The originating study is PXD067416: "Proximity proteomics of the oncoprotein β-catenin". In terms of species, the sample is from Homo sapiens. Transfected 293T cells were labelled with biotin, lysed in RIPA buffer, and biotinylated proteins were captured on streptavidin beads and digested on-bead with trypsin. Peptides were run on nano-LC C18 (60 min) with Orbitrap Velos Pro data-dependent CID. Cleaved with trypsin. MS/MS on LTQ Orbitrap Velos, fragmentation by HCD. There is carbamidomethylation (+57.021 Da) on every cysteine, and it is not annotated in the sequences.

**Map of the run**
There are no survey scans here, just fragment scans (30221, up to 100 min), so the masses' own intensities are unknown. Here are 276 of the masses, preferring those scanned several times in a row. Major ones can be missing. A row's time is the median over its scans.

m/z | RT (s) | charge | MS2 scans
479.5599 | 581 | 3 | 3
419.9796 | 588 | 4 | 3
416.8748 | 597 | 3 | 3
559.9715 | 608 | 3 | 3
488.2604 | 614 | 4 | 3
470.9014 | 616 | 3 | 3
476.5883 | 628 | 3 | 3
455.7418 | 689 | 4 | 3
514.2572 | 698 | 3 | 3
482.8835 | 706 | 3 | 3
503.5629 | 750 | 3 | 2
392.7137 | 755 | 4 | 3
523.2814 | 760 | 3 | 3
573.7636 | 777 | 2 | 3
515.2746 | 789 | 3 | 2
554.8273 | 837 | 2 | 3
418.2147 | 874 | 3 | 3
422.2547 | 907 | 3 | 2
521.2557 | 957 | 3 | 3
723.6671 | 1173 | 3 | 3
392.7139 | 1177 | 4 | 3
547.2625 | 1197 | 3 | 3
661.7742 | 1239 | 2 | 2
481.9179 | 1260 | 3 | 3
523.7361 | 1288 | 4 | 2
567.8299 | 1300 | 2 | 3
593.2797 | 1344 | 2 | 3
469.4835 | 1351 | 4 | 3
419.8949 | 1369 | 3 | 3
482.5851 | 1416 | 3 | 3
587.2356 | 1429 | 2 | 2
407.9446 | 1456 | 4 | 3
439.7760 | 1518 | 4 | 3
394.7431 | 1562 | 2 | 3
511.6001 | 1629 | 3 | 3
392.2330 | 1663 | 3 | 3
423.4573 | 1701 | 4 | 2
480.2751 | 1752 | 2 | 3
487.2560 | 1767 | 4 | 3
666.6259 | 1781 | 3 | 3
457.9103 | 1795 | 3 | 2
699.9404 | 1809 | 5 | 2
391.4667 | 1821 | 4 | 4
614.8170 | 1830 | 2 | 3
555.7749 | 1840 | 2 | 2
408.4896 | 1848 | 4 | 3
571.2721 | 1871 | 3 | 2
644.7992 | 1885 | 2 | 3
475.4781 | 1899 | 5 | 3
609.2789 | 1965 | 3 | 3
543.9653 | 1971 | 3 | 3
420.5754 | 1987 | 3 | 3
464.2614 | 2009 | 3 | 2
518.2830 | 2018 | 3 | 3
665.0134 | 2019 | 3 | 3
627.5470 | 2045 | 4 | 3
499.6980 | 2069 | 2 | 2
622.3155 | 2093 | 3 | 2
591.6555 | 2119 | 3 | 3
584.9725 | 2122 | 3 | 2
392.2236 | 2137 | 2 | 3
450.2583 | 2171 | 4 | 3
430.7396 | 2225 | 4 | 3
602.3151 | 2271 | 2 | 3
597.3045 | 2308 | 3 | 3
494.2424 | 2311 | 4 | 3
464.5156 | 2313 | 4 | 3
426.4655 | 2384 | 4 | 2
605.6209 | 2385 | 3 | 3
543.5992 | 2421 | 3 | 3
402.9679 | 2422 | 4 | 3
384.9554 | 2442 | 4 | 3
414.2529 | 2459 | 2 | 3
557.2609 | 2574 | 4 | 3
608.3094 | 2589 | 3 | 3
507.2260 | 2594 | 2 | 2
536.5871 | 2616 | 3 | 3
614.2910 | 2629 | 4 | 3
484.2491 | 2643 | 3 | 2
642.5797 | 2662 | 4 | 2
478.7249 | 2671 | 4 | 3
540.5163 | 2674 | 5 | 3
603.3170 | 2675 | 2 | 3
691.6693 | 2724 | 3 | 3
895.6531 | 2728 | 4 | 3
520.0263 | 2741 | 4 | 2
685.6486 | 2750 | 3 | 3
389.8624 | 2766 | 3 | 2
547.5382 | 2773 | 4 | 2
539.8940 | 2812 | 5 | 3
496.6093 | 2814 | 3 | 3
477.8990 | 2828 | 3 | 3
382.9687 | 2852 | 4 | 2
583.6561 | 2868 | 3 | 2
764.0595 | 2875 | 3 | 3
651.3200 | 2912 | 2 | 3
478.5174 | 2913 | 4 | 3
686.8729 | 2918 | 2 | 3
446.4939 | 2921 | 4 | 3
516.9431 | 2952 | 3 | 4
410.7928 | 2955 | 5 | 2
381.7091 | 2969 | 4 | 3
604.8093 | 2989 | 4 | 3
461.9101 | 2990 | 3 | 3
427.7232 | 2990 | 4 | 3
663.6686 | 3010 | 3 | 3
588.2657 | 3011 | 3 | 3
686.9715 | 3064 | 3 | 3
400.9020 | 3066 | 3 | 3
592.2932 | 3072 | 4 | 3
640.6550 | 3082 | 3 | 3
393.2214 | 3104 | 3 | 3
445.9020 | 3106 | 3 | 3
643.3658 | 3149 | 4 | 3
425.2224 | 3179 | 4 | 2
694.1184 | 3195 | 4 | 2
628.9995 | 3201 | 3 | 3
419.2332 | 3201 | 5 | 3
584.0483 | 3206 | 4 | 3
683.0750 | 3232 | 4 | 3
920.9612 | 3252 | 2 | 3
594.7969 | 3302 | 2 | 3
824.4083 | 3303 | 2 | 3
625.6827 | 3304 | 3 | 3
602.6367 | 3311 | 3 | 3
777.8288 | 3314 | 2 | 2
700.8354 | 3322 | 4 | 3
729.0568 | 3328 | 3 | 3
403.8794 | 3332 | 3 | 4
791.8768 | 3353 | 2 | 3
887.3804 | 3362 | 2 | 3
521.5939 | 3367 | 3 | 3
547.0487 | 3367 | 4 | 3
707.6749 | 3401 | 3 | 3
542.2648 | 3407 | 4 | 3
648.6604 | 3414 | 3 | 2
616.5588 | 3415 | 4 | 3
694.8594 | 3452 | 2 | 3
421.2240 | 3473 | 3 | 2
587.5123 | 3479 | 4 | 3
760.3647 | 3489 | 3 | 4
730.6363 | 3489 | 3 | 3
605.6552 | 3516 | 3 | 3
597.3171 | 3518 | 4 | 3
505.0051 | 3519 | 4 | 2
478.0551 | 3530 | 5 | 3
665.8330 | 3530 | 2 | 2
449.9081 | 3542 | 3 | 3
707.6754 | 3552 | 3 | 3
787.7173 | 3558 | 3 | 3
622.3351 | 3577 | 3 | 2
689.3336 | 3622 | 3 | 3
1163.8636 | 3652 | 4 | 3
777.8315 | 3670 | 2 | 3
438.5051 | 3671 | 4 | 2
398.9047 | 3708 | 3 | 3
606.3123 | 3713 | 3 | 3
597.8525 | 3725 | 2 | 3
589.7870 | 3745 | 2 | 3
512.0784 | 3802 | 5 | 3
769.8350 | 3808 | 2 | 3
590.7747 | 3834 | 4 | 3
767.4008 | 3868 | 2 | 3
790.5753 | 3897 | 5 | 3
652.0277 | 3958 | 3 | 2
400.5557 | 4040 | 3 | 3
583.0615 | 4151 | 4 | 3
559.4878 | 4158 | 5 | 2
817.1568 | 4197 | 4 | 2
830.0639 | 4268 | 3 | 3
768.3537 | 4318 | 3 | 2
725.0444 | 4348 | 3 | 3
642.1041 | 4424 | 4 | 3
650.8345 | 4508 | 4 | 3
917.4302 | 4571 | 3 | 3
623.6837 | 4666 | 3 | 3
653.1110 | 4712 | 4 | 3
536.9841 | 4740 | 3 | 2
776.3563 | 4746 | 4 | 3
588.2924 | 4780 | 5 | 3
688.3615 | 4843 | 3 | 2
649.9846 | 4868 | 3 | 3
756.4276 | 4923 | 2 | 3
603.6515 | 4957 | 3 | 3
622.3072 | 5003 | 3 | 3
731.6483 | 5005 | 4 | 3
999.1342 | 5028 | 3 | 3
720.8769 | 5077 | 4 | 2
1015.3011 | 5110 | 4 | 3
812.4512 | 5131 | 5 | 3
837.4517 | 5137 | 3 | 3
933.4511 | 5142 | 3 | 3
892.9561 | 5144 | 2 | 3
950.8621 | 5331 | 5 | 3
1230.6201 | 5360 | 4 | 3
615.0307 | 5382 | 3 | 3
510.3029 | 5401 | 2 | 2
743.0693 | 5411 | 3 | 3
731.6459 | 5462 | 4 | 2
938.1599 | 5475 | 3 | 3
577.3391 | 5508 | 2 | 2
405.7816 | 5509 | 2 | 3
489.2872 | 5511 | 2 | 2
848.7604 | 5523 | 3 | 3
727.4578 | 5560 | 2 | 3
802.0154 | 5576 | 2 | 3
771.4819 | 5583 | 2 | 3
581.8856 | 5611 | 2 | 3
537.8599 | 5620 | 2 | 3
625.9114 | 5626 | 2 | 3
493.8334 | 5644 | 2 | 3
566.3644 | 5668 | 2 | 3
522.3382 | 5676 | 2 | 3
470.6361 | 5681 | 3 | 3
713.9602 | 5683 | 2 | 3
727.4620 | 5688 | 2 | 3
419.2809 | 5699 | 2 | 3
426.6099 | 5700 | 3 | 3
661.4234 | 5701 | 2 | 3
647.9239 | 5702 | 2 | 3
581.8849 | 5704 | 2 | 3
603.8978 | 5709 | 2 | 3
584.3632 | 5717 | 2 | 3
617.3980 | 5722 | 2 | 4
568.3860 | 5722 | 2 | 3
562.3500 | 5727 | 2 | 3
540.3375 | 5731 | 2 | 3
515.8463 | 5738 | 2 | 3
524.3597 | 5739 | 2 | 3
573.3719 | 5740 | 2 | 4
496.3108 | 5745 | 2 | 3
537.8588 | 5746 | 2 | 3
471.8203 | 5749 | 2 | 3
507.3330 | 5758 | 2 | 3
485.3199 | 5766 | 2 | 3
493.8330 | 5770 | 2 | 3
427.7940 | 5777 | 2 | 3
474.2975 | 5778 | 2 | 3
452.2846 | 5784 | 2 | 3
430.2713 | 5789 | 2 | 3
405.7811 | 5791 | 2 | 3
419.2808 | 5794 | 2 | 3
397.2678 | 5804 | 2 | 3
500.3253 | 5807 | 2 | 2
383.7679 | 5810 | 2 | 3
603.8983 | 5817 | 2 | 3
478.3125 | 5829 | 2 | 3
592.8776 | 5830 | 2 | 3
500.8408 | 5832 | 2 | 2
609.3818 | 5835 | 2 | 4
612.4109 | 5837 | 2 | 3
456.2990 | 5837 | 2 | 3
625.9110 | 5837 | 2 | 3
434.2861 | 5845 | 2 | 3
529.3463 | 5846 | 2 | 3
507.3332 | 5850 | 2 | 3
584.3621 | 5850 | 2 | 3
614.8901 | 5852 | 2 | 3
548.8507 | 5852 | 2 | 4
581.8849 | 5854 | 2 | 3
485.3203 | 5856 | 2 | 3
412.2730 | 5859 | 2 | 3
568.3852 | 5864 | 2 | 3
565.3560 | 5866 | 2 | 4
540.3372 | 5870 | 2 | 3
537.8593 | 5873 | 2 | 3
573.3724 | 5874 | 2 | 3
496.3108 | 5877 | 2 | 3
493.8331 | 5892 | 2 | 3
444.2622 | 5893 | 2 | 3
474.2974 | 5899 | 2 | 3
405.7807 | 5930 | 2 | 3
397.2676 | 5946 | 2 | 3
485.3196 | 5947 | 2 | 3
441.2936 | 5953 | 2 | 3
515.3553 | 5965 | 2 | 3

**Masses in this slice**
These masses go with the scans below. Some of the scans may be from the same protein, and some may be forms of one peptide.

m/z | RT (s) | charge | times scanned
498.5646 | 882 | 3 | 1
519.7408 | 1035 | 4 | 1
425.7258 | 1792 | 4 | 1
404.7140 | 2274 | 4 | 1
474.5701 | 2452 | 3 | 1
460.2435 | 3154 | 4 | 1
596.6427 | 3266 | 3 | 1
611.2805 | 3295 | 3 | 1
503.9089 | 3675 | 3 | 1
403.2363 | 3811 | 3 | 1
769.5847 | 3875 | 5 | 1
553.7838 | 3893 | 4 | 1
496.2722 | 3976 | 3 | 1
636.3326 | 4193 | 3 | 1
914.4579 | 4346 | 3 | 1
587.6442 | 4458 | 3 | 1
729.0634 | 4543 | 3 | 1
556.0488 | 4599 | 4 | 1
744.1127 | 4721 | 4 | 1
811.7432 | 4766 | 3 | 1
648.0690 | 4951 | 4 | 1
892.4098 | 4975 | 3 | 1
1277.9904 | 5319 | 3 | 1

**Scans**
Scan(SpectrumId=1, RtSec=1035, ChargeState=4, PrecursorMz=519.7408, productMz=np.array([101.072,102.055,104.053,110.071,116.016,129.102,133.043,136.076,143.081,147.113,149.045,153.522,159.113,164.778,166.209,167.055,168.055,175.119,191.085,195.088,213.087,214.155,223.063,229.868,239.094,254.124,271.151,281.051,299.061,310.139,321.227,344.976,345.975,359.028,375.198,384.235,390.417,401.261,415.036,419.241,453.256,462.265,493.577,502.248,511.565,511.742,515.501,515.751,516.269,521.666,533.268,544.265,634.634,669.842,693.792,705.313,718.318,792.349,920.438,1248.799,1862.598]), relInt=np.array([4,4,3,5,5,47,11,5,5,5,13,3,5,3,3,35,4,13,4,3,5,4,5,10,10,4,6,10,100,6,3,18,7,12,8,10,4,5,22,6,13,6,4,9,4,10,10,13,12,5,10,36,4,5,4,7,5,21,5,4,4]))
Annotated peaks:
y1	175.12
y3	375.20
y5	533.27
y7	705.31
y8	792.35
y9	920.44
y14^2	718.32
y15^3	511.57
b2	271.15
b3	384.24
b4	544.27
y10-H2O^2	502.25
b2-NH3	254.12
a4	516.27
PPD internal	310.14
immonium E	102.06
immonium C(cam)	133.04
Sequence: NRLCPPDDSTKSGDSAAER - 99%

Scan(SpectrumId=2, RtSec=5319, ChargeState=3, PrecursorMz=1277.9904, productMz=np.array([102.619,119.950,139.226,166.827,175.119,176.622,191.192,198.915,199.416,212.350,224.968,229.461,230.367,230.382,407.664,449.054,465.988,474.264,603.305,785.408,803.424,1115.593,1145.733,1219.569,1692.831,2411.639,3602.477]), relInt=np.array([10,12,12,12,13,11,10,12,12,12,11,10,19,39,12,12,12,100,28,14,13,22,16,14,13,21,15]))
Annotated peaks:
y1	175.12
y4	474.26
y5	603.31
y7	803.42
y10	1115.59
y15	1692.83
b8	785.41
Sequence: IASAQTNVSALETQVAAAVQALADDYLAQLSLEPTTR with an M+2 precursor - 45%; IASAQTNVSALETQVAAAVQ(+0.98)ALADDYLAQLSLEPTTR with an M+1 precursor - 5%; IASAQTNVSALETQ(+0.98)VAAAVQALADDYLAQLSLEPTTR with an M+1 precursor - 5%; other - 45%
A deamidated peptide is hard to tell from a heavier isotope of the unmodified one.

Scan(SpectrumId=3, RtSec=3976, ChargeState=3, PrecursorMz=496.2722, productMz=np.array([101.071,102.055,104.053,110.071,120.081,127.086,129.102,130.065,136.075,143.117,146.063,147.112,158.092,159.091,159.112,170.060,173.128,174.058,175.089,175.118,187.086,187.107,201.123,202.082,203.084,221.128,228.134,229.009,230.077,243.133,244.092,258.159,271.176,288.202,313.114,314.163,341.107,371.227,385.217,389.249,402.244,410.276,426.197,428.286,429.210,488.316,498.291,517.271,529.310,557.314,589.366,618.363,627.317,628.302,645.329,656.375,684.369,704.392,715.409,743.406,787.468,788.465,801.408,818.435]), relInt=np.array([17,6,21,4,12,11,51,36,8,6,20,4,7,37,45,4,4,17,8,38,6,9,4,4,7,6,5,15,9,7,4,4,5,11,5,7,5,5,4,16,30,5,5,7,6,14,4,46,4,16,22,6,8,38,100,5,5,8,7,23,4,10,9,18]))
Annotated peaks:
y1	175.12
y2	288.20
y3	402.24
y4	517.27
y5	645.33
b2	187.11
b4	428.29
b6	743.41
y1-NH3	158.09
y2-NH3	271.18
y3-NH3	385.22
y5-H2O	627.32
y5-NH3	628.30
y5-H2O^2	314.16
b4-H2O	410.28
a2	159.11
a6	715.41
DN-CO internal	202.08
VQ internal	228.13
DN internal	230.08
LE internal	243.13
QD internal	244.09
KLE internal	371.23
LEW internal	429.21
immonium Q	101.07
immonium E	102.06
immonium W	159.09
Sequence: SVKLEWVQDNIR - 99%

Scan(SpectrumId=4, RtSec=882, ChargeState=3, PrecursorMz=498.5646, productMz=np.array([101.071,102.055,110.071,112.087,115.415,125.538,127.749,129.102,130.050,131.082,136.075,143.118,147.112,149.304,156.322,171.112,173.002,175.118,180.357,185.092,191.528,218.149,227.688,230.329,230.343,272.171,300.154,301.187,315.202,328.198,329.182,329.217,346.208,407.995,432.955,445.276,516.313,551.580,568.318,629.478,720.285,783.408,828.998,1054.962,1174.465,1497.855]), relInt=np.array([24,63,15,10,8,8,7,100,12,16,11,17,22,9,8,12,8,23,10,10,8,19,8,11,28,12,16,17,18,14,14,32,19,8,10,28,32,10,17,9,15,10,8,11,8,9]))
Annotated peaks:
y1	147.11
y2	218.15
y3	346.21
y4	445.28
y5	516.31
b6	720.29
y1-H2O	129.10
y3-H2O	328.20
y3-NH3	329.18
immonium Q	101.07
immonium E	102.06
Sequence: KMEESDEEAVQAK - 99%

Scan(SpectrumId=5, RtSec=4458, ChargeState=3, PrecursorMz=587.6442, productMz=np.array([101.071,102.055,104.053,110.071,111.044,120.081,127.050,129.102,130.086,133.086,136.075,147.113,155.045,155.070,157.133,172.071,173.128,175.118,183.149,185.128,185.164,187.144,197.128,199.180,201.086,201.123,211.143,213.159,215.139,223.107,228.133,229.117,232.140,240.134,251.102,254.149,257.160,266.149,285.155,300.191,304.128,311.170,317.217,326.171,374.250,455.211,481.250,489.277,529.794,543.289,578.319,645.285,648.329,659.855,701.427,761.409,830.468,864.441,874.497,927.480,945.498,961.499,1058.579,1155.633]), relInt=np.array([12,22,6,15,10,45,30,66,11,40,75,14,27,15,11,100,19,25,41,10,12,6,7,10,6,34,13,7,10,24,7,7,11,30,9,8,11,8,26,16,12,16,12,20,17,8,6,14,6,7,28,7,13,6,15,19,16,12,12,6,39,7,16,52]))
Annotated peaks:
y1	147.11
y3	374.25
y4	489.28
y6	701.43
y7	830.47
y8	945.50
y9	1058.58
y9^2	529.79
y10	1155.63
y10^2	578.32
y11^2	659.86
b2	172.07
b3	285.16
y1-H2O	129.10
y1-NH3	130.09
y2-NH3	201.12
y8-H2O	927.48
b2-NH3	155.05
a3	257.16
LA-CO internal	157.13
PI-CO internal	183.15
LA internal	185.13
LV-CO internal	185.16
PI internal	211.14
LV internal	213.16
SY-CO internal	223.11
NL internal	228.13
ID internal	229.12
SY internal	251.10
PID internal	326.17
PIDE internal	455.21
immonium E	102.06
immonium Y	136.08
Sequence: GNLASYPIDELVDRAK - 99%

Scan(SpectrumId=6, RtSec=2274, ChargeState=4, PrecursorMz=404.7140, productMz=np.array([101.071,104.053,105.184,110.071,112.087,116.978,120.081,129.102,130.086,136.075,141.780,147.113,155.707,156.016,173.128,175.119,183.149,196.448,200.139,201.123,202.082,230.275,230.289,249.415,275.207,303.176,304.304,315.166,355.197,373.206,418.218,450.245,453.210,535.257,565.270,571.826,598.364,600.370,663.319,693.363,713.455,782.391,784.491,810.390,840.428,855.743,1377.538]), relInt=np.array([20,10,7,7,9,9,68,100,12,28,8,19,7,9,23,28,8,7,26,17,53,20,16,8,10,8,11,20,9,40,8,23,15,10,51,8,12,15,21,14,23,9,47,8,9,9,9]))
Annotated peaks:
y1	175.12
y2	303.18
y3	450.25
y4	565.27
y5	693.36
y6	840.43
b2	201.12
a2	173.13
SRYQ internal	535.26
immonium Q	101.07
immonium R-NH3	112.09
immonium F	120.08
immonium Y	136.08
Sequence: LSRYQQFKDFQR - 99%
Another precursor seems to contribute: LSNLALVKPEK (3+, m/z 404.58): y1 147.11, b3 315.17, y3 373.21, y5 600.37, y6 713.46, y7 784.49

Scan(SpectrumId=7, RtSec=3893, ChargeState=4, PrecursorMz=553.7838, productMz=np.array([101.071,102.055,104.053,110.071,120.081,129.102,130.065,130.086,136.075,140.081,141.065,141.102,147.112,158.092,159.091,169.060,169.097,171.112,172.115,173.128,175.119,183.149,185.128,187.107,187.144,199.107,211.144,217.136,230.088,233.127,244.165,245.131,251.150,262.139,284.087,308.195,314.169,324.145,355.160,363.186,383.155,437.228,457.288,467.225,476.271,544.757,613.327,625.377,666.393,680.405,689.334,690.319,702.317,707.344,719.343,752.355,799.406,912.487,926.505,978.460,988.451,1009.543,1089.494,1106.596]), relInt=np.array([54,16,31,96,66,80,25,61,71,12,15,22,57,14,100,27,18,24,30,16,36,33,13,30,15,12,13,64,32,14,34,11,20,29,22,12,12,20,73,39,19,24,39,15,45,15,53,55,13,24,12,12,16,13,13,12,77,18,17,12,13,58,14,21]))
Annotated peaks:
y1	147.11
y2	262.14
y3	363.19
y4	476.27
y5	613.33
y6	799.41
y7	912.49
y8	1009.54
y9	1106.60
b6	719.34
b18^3	689.33
y1-H2O	129.10
y1-NH3	130.09
b2-NH3	169.06
b3-NH3	284.09
b4-NH3	383.16
b6-NH3	702.32
b9-NH3	988.45
b10-NH3	1089.49
b10-H2O^2	544.76
a1	101.07
a2	158.09
TP-CO internal	171.11
PI-CO internal	183.15
TP internal	199.11
PI internal	211.14
HL internal	251.15
PPI internal	308.20
WH internal	324.15
IWH internal	437.23
HLTD internal	467.23
immonium H	110.07
immonium Y	136.08
immonium W	159.09
Sequence: QGDVYRQGTTPPIWHLTDK - 99%

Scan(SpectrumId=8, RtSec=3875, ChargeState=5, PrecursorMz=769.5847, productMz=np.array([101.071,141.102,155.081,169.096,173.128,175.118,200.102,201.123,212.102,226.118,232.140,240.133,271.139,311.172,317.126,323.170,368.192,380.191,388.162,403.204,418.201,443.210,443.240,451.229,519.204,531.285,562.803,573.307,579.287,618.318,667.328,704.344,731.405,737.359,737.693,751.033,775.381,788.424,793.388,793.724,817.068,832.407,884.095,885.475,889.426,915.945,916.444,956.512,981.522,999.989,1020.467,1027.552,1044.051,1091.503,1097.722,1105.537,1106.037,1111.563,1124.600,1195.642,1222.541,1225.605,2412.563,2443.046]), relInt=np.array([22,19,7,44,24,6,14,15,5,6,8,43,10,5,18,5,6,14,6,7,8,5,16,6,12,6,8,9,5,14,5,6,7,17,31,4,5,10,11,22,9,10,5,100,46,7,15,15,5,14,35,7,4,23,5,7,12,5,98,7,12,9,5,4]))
Annotated peaks:
y1	175.12
y2	232.14
y4	418.20
y5	531.29
y6	618.32
y7	731.41
y8	788.42
y9	885.48
y9^2	443.24
y10	956.51
y11	1027.55
y12	1124.60
y12^2	562.80
y13	1195.64
b2	201.12
b16^2	915.95
b18^2	999.99
b21^2	1105.54
b21^3	737.36
b23^3	793.39
b24^3	817.07
a2	173.13
PA-CO internal	141.10
PG internal	155.08
PA internal	169.10
AQ internal	200.10
PGG internal	212.10
PQ internal	226.12
PAA internal	240.13
AAQ internal	271.14
AAPA internal	311.17
PAPG internal	323.17
PAAQ internal	368.19
PAPGG internal	380.19
PGGPAA internal	451.23
immonium Q	101.07
b21^3 isotope	737.69
b23^3 isotope	793.72
b16^2 isotope	916.44
b21^2 isotope	1106.04
Sequence: SLPQGHFQERPETHSVPAPGGPAAQAAPAAPGLSLGEGR with an M+1 precursor - 65%; SLPQGHFQERPETHSVPAPGGPAAQ(+0.98)AAPAAPGLSLGEGR - 10%; other - 25%

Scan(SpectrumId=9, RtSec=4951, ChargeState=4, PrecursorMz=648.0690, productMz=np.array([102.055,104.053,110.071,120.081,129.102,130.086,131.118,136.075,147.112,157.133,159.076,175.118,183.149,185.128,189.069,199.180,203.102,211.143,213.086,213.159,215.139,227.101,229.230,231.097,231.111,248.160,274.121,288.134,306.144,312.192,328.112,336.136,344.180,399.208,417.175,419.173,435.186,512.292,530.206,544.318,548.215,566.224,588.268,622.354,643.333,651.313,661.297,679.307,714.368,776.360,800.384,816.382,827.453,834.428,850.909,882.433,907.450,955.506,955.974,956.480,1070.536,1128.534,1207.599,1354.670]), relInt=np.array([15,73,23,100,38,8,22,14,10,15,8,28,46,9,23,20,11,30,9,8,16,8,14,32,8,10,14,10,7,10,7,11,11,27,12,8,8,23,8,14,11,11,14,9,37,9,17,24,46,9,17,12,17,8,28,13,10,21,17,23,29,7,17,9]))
Annotated peaks:
y1	175.12
y3	399.21
y4	512.29
y5	643.33
y6	714.37
y7	827.45
y8	955.51
y9	1070.54
y10	1207.60
y11	1354.67
y14^2	800.38
y15^2	850.91
y16^2	907.45
y17^2	955.97
b2	189.07
b3	336.14
b5	566.22
b6	679.31
b7	776.36
b4-H2O	419.17
b5-H2O	548.22
b6-H2O	661.30
a6	651.31
IA-CO internal	157.13
TG internal	159.08
LP-CO internal	183.15
IA internal	185.13
TE-CO internal	203.10
LP internal	211.14
TE-H2O internal	213.09
LT internal	215.14
TE internal	231.10
GFT-H2O internal	288.13
GFT internal	306.14
PLT internal	312.19
TEL internal	344.18
GFTE internal	435.19
immonium E	102.06
immonium M	104.05
immonium H	110.07
immonium F	120.08
y17^2 isotope	956.48
Sequence: MGFTELPLTGSTFHDQIAMLSHR - 99%

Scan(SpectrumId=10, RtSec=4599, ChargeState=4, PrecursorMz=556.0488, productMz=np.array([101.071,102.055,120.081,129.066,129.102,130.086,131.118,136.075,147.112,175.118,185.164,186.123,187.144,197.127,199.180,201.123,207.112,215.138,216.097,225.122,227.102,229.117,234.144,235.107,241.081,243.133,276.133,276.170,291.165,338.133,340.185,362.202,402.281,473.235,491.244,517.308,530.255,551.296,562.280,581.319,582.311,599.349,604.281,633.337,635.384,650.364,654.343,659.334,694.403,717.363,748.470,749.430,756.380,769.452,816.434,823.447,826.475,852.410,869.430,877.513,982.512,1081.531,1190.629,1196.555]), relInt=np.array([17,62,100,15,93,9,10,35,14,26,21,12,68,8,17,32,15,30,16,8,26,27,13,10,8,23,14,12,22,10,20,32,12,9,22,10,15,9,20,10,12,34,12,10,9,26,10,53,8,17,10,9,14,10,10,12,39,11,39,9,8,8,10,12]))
Annotated peaks:
y1	147.11
y2	234.14
y3	291.17
y4	362.20
y5	491.24
y6	562.28
y7	659.33
y8	756.38
b2	276.17
b4	551.30
b5	650.36
b6	749.43
y1-H2O	129.10
y1-NH3	130.09
y5-H2O	473.24
b5-NH3	633.34
AGS internal	216.10
immonium Q	101.07
immonium E	102.06
immonium F	120.08
Sequence: FKFQVVINGREFPPAEAGSK - 99%
Another precursor seems to contribute: TLEEDEEELFKMR (3+, m/z 556.93): y1 175.12, b2 215.14, y4 581.32, y5 694.40, y6 823.45, y8 1081.53, y9 1196.56

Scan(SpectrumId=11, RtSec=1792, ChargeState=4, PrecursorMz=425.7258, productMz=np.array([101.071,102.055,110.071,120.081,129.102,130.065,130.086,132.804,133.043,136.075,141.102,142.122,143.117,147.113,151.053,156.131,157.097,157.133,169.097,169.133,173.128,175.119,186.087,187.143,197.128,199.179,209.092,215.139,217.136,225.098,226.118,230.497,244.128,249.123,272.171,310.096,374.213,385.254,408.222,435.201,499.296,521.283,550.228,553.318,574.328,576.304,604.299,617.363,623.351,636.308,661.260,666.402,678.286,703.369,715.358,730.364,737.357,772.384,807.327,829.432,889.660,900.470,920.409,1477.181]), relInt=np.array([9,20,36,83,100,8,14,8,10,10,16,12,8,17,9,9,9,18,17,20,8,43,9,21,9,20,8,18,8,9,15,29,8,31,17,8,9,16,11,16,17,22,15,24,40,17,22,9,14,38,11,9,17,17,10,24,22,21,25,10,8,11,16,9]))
Annotated peaks:
y1	147.11
y4	499.30
y6	730.36
y6^3	244.13
y7	829.43
y8	900.47
b2	157.10
b6	703.37
y1-NH3	130.09
a2	129.10
immonium H	110.07
immonium F	120.08
immonium C(cam)	133.04
Sequence: VGGRWFPAVCAHSKK - 99%

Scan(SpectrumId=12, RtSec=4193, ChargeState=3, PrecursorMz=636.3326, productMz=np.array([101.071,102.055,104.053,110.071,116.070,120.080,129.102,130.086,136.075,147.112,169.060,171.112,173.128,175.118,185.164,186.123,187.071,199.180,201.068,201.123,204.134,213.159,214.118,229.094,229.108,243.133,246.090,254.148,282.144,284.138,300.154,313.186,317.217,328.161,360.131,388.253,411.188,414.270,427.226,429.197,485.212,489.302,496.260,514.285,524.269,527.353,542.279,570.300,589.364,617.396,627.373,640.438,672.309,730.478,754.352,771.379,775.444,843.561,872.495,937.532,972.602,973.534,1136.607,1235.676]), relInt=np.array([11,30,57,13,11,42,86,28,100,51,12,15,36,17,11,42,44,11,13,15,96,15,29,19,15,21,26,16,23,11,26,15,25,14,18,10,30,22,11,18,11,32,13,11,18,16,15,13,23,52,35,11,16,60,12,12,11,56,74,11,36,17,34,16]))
Annotated peaks:
y1	147.11
y5	589.36
y6	775.44
y7	872.50
y8	973.53
y9	1136.61
y10	1235.68
b2	246.09
b3	360.13
b6	672.31
b7	771.38
y1-H2O	129.10
y1-NH3	130.09
b7-NH3	754.35
VNV internal	313.19
NNV internal	328.16
NVNV internal	427.23
PWSN internal	485.21
immonium M	104.05
immonium Y	136.08
Sequence: MNNVNVVYTPWSNLKK - 99%

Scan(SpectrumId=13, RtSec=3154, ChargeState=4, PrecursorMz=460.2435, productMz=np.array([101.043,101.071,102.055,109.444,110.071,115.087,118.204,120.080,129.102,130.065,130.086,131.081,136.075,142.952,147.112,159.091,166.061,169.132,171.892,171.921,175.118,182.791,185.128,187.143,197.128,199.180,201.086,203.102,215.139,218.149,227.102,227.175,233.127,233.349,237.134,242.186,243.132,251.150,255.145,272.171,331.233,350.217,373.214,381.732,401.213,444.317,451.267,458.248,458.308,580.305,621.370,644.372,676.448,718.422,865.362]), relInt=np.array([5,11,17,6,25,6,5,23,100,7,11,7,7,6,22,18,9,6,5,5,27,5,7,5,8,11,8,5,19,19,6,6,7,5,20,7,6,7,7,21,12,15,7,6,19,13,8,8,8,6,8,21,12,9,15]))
Annotated peaks:
y1	175.12
y2	272.17
y3	373.21
y6	644.37
y14^4	401.21
b2	237.13
b3	350.22
b4	451.27
b5	580.31
y2-NH3	255.15
immonium Q	101.07
immonium E	102.06
immonium H	110.07
immonium W	159.09
Sequence: VHLTEDQWGKGTLTPR - 99%

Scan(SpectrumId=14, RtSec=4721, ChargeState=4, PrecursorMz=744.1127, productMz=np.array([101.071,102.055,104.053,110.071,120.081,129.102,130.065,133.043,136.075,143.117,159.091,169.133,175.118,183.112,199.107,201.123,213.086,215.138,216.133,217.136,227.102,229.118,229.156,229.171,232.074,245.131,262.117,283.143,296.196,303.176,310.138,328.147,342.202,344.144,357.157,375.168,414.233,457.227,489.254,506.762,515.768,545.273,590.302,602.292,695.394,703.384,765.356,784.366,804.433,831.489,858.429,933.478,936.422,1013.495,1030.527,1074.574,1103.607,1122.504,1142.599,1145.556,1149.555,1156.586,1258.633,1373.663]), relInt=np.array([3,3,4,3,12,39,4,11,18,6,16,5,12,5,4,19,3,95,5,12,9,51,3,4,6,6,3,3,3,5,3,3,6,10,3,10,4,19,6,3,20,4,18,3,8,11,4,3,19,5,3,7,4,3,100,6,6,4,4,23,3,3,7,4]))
Annotated peaks:
y2	215.14
y3	375.17
b4	414.23
b5	545.27
b6	602.29
b7	765.36
b9	936.42
b10	1122.50
y3-H2O	357.16
b4-NH3^2	199.11
a2	143.12
immonium Q	101.07
immonium E	102.06
immonium M	104.05
immonium F	120.08
immonium C(cam)	133.04
immonium Y	136.08
immonium W	159.09
Sequence: GLKDMGYGNWISKPQEEKNFYLCPV - 90%
Another precursor seems to contribute: LDIDPETITWQR (2+, m/z 743.88): y1 175.12, b2 229.12, y2 303.18, b3 342.20, b4 457.23, y3 489.25, y4 590.30, y5 703.38, b7 784.37, y6 804.43, y7 933.48, y8 1030.53, y9 1145.56, y10 1258.63, y11 1373.66

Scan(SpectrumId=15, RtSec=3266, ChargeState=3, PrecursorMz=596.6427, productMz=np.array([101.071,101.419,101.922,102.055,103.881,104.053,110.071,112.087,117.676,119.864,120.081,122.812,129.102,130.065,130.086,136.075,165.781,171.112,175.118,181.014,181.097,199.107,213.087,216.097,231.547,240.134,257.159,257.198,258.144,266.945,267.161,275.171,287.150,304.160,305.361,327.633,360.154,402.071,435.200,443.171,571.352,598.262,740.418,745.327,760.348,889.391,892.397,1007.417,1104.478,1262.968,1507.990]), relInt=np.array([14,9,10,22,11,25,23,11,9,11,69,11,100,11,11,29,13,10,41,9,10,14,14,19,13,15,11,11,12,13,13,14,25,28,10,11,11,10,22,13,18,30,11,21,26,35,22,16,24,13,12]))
Annotated peaks:
y2	275.17
y3	435.20
y4	598.26
y5	745.33
y6	892.40
y7	1007.42
y8	1104.48
y1-H2O	129.10
y1-NH3	130.09
y2-H2O	257.16
y2-NH3	258.14
PDF internal	360.15
immonium Q	101.07
immonium F	120.08
immonium Y	136.08
Sequence: IKKTNVPDFFYCQK - 99%

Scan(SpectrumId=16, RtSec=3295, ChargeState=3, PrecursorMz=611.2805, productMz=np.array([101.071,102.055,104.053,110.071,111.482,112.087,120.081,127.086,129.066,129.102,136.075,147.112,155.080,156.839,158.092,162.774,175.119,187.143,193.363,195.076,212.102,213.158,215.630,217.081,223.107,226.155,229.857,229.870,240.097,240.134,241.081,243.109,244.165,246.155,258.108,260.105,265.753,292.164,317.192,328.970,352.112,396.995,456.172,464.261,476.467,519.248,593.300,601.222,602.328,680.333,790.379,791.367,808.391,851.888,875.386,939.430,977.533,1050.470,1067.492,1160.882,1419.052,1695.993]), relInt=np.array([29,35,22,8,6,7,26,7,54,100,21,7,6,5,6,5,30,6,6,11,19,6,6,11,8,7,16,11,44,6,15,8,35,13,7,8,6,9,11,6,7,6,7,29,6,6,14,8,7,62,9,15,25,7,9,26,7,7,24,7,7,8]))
Annotated peaks:
y1	175.12
y2	246.16
y3	317.19
y4	464.26
y5	593.30
y6	680.33
y7	808.39
y8	939.43
y9	1067.49
y14^2	851.89
b2	258.11
y1-NH3	158.09
y7-H2O	790.38
y7-NH3	791.37
y9-NH3	1050.47
b2-H2O	240.10
b2-NH3	241.08
b4-H2O	456.17
b7-H2O	875.39
a1	102.06
ES internal	217.08
QM internal	260.11
YK internal	292.16
immonium Q	101.07
immonium M	104.05
immonium R-NH3	112.09
immonium F	120.08
immonium Y	136.08
Sequence: EQESYKQMQSEFAAR - 99%

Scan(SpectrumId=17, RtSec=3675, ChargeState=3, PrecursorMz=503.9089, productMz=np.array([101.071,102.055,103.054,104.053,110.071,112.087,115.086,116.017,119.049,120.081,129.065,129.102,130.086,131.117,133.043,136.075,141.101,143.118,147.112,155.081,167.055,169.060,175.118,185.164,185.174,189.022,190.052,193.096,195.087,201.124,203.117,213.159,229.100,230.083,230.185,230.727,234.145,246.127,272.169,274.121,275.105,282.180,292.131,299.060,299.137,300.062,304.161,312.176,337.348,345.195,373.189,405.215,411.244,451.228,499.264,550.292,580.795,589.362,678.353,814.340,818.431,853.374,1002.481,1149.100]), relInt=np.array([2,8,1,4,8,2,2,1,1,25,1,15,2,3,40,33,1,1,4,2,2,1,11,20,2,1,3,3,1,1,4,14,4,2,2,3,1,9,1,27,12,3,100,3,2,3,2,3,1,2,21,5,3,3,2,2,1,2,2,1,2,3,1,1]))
Annotated peaks:
y1	175.12
y2	304.16
y3	451.23
y4	550.29
y5	678.35
y7^2	499.26
y8^2	580.80
b2-H2O	169.06
a1	102.06
immonium Q	101.07
immonium R-NH3	112.09
immonium F	120.08
immonium Y	136.08
Sequence: EGYYYRQVFER - 99%

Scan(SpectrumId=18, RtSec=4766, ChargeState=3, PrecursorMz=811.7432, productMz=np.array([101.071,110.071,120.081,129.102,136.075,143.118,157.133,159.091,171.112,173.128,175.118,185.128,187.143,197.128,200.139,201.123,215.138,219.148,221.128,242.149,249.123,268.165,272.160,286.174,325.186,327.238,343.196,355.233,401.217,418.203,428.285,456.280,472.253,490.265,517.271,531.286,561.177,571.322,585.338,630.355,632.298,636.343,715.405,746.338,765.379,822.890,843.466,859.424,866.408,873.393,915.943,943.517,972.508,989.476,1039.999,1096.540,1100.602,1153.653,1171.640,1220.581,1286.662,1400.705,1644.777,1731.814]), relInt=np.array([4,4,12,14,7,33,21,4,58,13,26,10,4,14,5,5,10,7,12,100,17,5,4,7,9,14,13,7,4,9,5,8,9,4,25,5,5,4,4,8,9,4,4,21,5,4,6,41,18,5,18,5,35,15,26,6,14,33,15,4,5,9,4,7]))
Annotated peaks:
y1	175.12
y3	418.20
y4	517.27
y5	632.30
y6	746.34
y7	859.42
y8	972.51
y9	1100.60
y10	1171.64
y11	1286.66
y12	1400.71
y13^2	765.38
y14	1644.78
y14^2	822.89
y15	1731.81
y15^2	866.41
y16^2	915.94
y17^2	989.48
y18^2	1040.00
y19^2	1096.54
b2	171.11
b3	242.15
b4	355.23
b5	456.28
b6-H2O	585.34
a2	143.12
a4	327.24
a5	428.29
IT-CO internal	187.14
IT-H2O internal	197.13
AK internal	200.14
IT internal	215.14
TF-CO internal	221.13
TF internal	249.12
AIT-H2O internal	268.17
AIT internal	286.17
immonium Q	101.07
immonium F	120.08
Sequence: GLAITFVSDENDAKILNDVQDR - 99%
Another precursor seems to contribute: LAGTQPLEVLEAVQR (2+, m/z 812.46): b2 185.13, b4 343.20, y6 715.41, y8 943.52, y10 1153.65

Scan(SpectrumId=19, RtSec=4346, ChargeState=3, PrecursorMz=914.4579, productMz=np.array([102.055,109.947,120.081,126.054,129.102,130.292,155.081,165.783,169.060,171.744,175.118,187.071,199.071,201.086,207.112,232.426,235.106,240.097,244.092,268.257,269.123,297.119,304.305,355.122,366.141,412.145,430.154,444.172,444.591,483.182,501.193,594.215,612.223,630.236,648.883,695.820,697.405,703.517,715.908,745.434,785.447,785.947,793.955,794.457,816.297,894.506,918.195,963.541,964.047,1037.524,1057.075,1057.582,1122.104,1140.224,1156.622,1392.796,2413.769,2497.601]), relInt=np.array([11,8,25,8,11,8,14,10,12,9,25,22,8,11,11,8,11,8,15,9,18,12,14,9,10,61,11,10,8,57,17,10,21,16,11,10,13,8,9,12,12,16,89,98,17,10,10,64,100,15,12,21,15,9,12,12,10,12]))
Annotated peaks:
y1	175.12
y12	1392.80
y13^2	745.43
y14^2	793.96
y17^2	963.54
y21^2	1156.62
b2	187.07
b5	430.15
b6	501.19
b7	630.24
b9	816.30
y14-NH3^2	785.45
b2-H2O	169.06
b3-H2O	240.10
b4-H2O	297.12
b5-H2O	412.15
b6-H2O	483.18
b7-H2O	612.22
a1	102.06
AE internal	201.09
AGD internal	244.09
y14-NH3^2 isotope	785.95
y14^2 isotope	794.46
y17^2 isotope	964.05
Sequence: EGAGDAEADPLEPPPPQQQLGLSLRR - 90%

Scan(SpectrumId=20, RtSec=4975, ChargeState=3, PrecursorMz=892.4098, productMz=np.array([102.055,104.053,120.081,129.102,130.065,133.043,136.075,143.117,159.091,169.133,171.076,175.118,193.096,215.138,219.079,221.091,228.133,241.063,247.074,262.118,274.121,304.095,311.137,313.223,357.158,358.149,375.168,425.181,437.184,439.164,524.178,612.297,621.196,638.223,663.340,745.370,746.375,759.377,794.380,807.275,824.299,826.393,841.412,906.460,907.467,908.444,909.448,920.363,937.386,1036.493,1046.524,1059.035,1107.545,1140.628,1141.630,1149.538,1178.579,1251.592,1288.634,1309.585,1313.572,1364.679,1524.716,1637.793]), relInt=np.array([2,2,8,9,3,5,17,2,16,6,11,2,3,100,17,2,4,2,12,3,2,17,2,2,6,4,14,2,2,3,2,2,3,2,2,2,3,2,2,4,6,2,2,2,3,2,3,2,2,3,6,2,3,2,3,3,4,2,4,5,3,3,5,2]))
Compared with scan 14, the neutral mass is about 298.21 Da lighter. The peaks in common include scan 14's y2 and y3. Moved by the same mass: that scan's b9 to 638.22 (b6 here), b10 to 824.30 (b7 here).
Annotated peaks:
y2	215.14
y3	375.17
b2	247.07
b3	304.10
b5	524.18
b6	638.22
b7	824.30
b8	937.39
y3-H2O	357.16
b6-NH3	621.20
b7-NH3	807.28
b8-NH3	920.36
a2	219.08
GY-CO internal	193.10
GY internal	221.09
NF internal	262.12
LC internal	274.12
FY internal	311.14
GNW internal	358.15
NFY internal	425.18
YLC internal	437.18
PQEEK internal	612.30
immonium E	102.06
immonium M	104.05
immonium F	120.08
immonium C(cam)	133.04
immonium Y	136.08
immonium W	159.09
Sequence: DMGYGNWISKPQEEKNFYLCPV - 90%

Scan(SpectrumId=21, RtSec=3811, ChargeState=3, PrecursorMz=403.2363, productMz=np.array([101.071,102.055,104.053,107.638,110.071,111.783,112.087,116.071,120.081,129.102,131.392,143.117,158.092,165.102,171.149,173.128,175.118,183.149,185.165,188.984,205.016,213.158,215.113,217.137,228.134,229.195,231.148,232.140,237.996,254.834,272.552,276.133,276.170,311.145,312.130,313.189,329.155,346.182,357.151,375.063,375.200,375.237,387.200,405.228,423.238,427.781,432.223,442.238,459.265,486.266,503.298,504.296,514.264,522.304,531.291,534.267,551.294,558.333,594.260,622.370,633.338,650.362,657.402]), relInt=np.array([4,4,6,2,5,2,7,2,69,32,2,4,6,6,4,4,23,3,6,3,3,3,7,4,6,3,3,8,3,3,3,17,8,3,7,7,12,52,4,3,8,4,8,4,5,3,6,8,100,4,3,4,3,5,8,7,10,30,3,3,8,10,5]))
Compared with scan 10, the neutral mass is about 1013.48 Da lighter. The peaks in common include scan 10's b2, b4 and b5.
Annotated peaks:
y1	175.12
y2	232.14
y3	346.18
y4	459.27
y5	558.33
y6	657.40
b2	276.17
b3	423.24
b4	551.29
b5	650.36
y1-NH3	158.09
y2-NH3	215.11
y3-NH3	329.16
y4-NH3	442.24
y9-NH3^2	522.30
b3-H2O	405.23
b4-NH3	534.27
b5-NH3	633.34
a5	622.37
VI-CO internal	185.17
VI internal	213.16
QV internal	228.13
FQ internal	276.13
FQV internal	375.20
KFQV internal	503.30
immonium Q	101.07
immonium R-NH3	112.09
immonium F	120.08
Sequence: FKFQVVINGR - 98%

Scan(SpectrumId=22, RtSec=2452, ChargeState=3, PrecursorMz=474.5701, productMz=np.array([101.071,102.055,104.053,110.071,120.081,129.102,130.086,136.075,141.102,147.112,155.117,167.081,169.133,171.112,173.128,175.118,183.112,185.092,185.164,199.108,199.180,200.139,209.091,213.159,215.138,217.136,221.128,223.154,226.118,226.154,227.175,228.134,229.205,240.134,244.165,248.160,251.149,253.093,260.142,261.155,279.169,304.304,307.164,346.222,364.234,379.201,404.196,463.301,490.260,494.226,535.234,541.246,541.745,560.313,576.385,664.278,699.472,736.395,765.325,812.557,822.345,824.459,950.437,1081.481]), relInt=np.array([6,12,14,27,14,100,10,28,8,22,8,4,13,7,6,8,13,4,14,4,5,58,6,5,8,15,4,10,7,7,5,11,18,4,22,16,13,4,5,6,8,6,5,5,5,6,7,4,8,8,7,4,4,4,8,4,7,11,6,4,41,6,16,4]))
Annotated peaks:
y1	147.11
y2	244.17
y3	404.20
y4	535.23
y5	664.28
y6	765.33
y7	822.35
y8	950.44
y9	1081.48
y9^2	541.25
b2	228.13
y1-H2O	129.10
y1-NH3	130.09
y2-H2O	226.15
a2	200.14
immonium E	102.06
immonium M	104.05
y9^2 isotope	541.75
Sequence: NLIMKGTEMCPK - 99%
Another precursor seems to contribute: HLIVLINK (2+, m/z 475.31): b2 251.15, y2 261.16, b3 364.23, b4 463.30, b5 576.39, y6 699.47, y7 812.56

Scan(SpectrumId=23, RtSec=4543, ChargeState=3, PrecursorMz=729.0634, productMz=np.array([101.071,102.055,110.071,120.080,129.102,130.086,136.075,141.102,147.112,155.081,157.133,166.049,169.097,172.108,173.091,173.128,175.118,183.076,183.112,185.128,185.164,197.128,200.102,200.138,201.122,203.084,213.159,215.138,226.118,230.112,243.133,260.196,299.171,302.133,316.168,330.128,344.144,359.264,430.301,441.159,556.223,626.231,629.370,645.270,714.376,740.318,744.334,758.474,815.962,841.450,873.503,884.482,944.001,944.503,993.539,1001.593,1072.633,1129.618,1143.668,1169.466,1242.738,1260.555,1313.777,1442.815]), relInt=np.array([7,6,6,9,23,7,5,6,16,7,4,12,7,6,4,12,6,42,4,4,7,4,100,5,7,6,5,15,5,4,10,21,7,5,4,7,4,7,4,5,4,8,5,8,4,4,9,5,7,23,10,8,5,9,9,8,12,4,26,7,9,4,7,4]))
Annotated peaks:
y1	147.11
y2	260.20
y3	359.26
y4	430.30
y7	758.47
y8	873.50
y9	1001.59
y10	1072.63
y11	1143.67
y12	1242.74
y13	1313.78
y14	1442.82
y18^2	944.00
y19^2	993.54
b2	200.10
b3	299.17
y1-H2O	129.10
y1-NH3	130.09
b2-NH3	183.08
a2	172.11
LA-CO internal	157.13
LA internal	185.13
VL-CO internal	185.16
LT-H2O internal	197.13
AK internal	200.14
VL internal	213.16
LT internal	215.14
TEA internal	302.13
VDD internal	330.13
DDL internal	344.14
immonium Q	101.07
immonium E	102.06
y18^2 isotope	944.50
Sequence: AQVDDLTEAVAAKDSQLAVLK - 99%

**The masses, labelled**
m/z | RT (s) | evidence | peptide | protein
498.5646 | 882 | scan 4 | KMEESDEEAVQAK | KDM2A
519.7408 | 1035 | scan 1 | NRLCPPDDSTKSGDSAAER | UPF3B
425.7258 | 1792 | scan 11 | VGGRWFPAVCAHSKK | ADAR
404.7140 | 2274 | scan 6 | LSRYQQFKDFQR | DDX39B (or a close relative)
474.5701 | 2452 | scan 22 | NLIMKGTEMCPK | PRPF6
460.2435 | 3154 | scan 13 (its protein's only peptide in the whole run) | VHLTEDQWGKGTLTPR | TRIM9 (rests on one peptide)
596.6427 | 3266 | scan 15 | IKKTNVPDFFYCQK | PHF23
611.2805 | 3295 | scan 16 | EQESYKQMQSEFAAR | GOLGA5
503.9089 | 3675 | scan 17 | EGYYYRQVFER | ASNS
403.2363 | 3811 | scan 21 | FKFQVVINGR | ADAR
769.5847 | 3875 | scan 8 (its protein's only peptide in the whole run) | SLPQGHFQERPETHSVPAPGGPAAQAAPAAPGLSLGEGR with an M+1 precursor (uncertain) | TTF2, if the peptide is right (rests on one peptide)
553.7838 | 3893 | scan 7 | QGDVYRQGTTPPIWHLTDK | ADAR
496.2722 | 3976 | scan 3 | SVKLEWVQDNIR | PRPF6
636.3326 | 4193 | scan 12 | MNNVNVVYTPWSNLKK | CCDC25
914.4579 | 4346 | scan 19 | EGAGDAEADPLEPPPPQQQLGLSLRR | DIDO1
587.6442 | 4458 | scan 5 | GNLASYPIDELVDRAK | CDKAL1
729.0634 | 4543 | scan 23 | AQVDDLTEAVAAKDSQLAVLK | GOLGA5
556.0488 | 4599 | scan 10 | FKFQVVINGREFPPAEAGSK | ADAR
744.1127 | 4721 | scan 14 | GLKDMGYGNWISKPQEEKNFYLCPV | ADAR
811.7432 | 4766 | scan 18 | GLAITFVSDENDAKILNDVQDR | DDX39B (or a close relative)
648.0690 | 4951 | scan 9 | MGFTELPLTGSTFHDQIAMLSHR | a variant or close relative of ADAR
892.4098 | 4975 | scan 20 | DMGYGNWISKPQEEKNFYLCPV | ADAR
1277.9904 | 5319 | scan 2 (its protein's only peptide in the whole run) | IASAQTNVSALETQVAAAVQALADDYLAQLSLEPTTR with an M+2 precursor (only a guess) | TRO, if the peptide is right (rests on one peptide)

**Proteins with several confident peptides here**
- Scans 3 and 22: 2 peptides of Pre-mRNA-processing factor 6 (PRPF6, O94906). These scans cover residues 330-341 and 681-692 of its 941 residues.
- Scans 6 and 18: 2 peptides of Spliceosome RNA helicase DDX39B (DDX39B, Q13838). These scans cover residues 327-338 and 385-406 of its 428 residues. Each could also come from a close relative.
- Scans 7, 9, 10, 11, 14, 20 and 21: 7 peptides of Double-stranded RNA-specific adenosine deaminase (ADAR, P55265) or of its close relatives.
- Scans 16 and 23: 2 peptides of Golgin subfamily A member 5 (GOLGA5, Q8TBA6). These scans cover residues 285-305 and 364-378 of its 731 residues.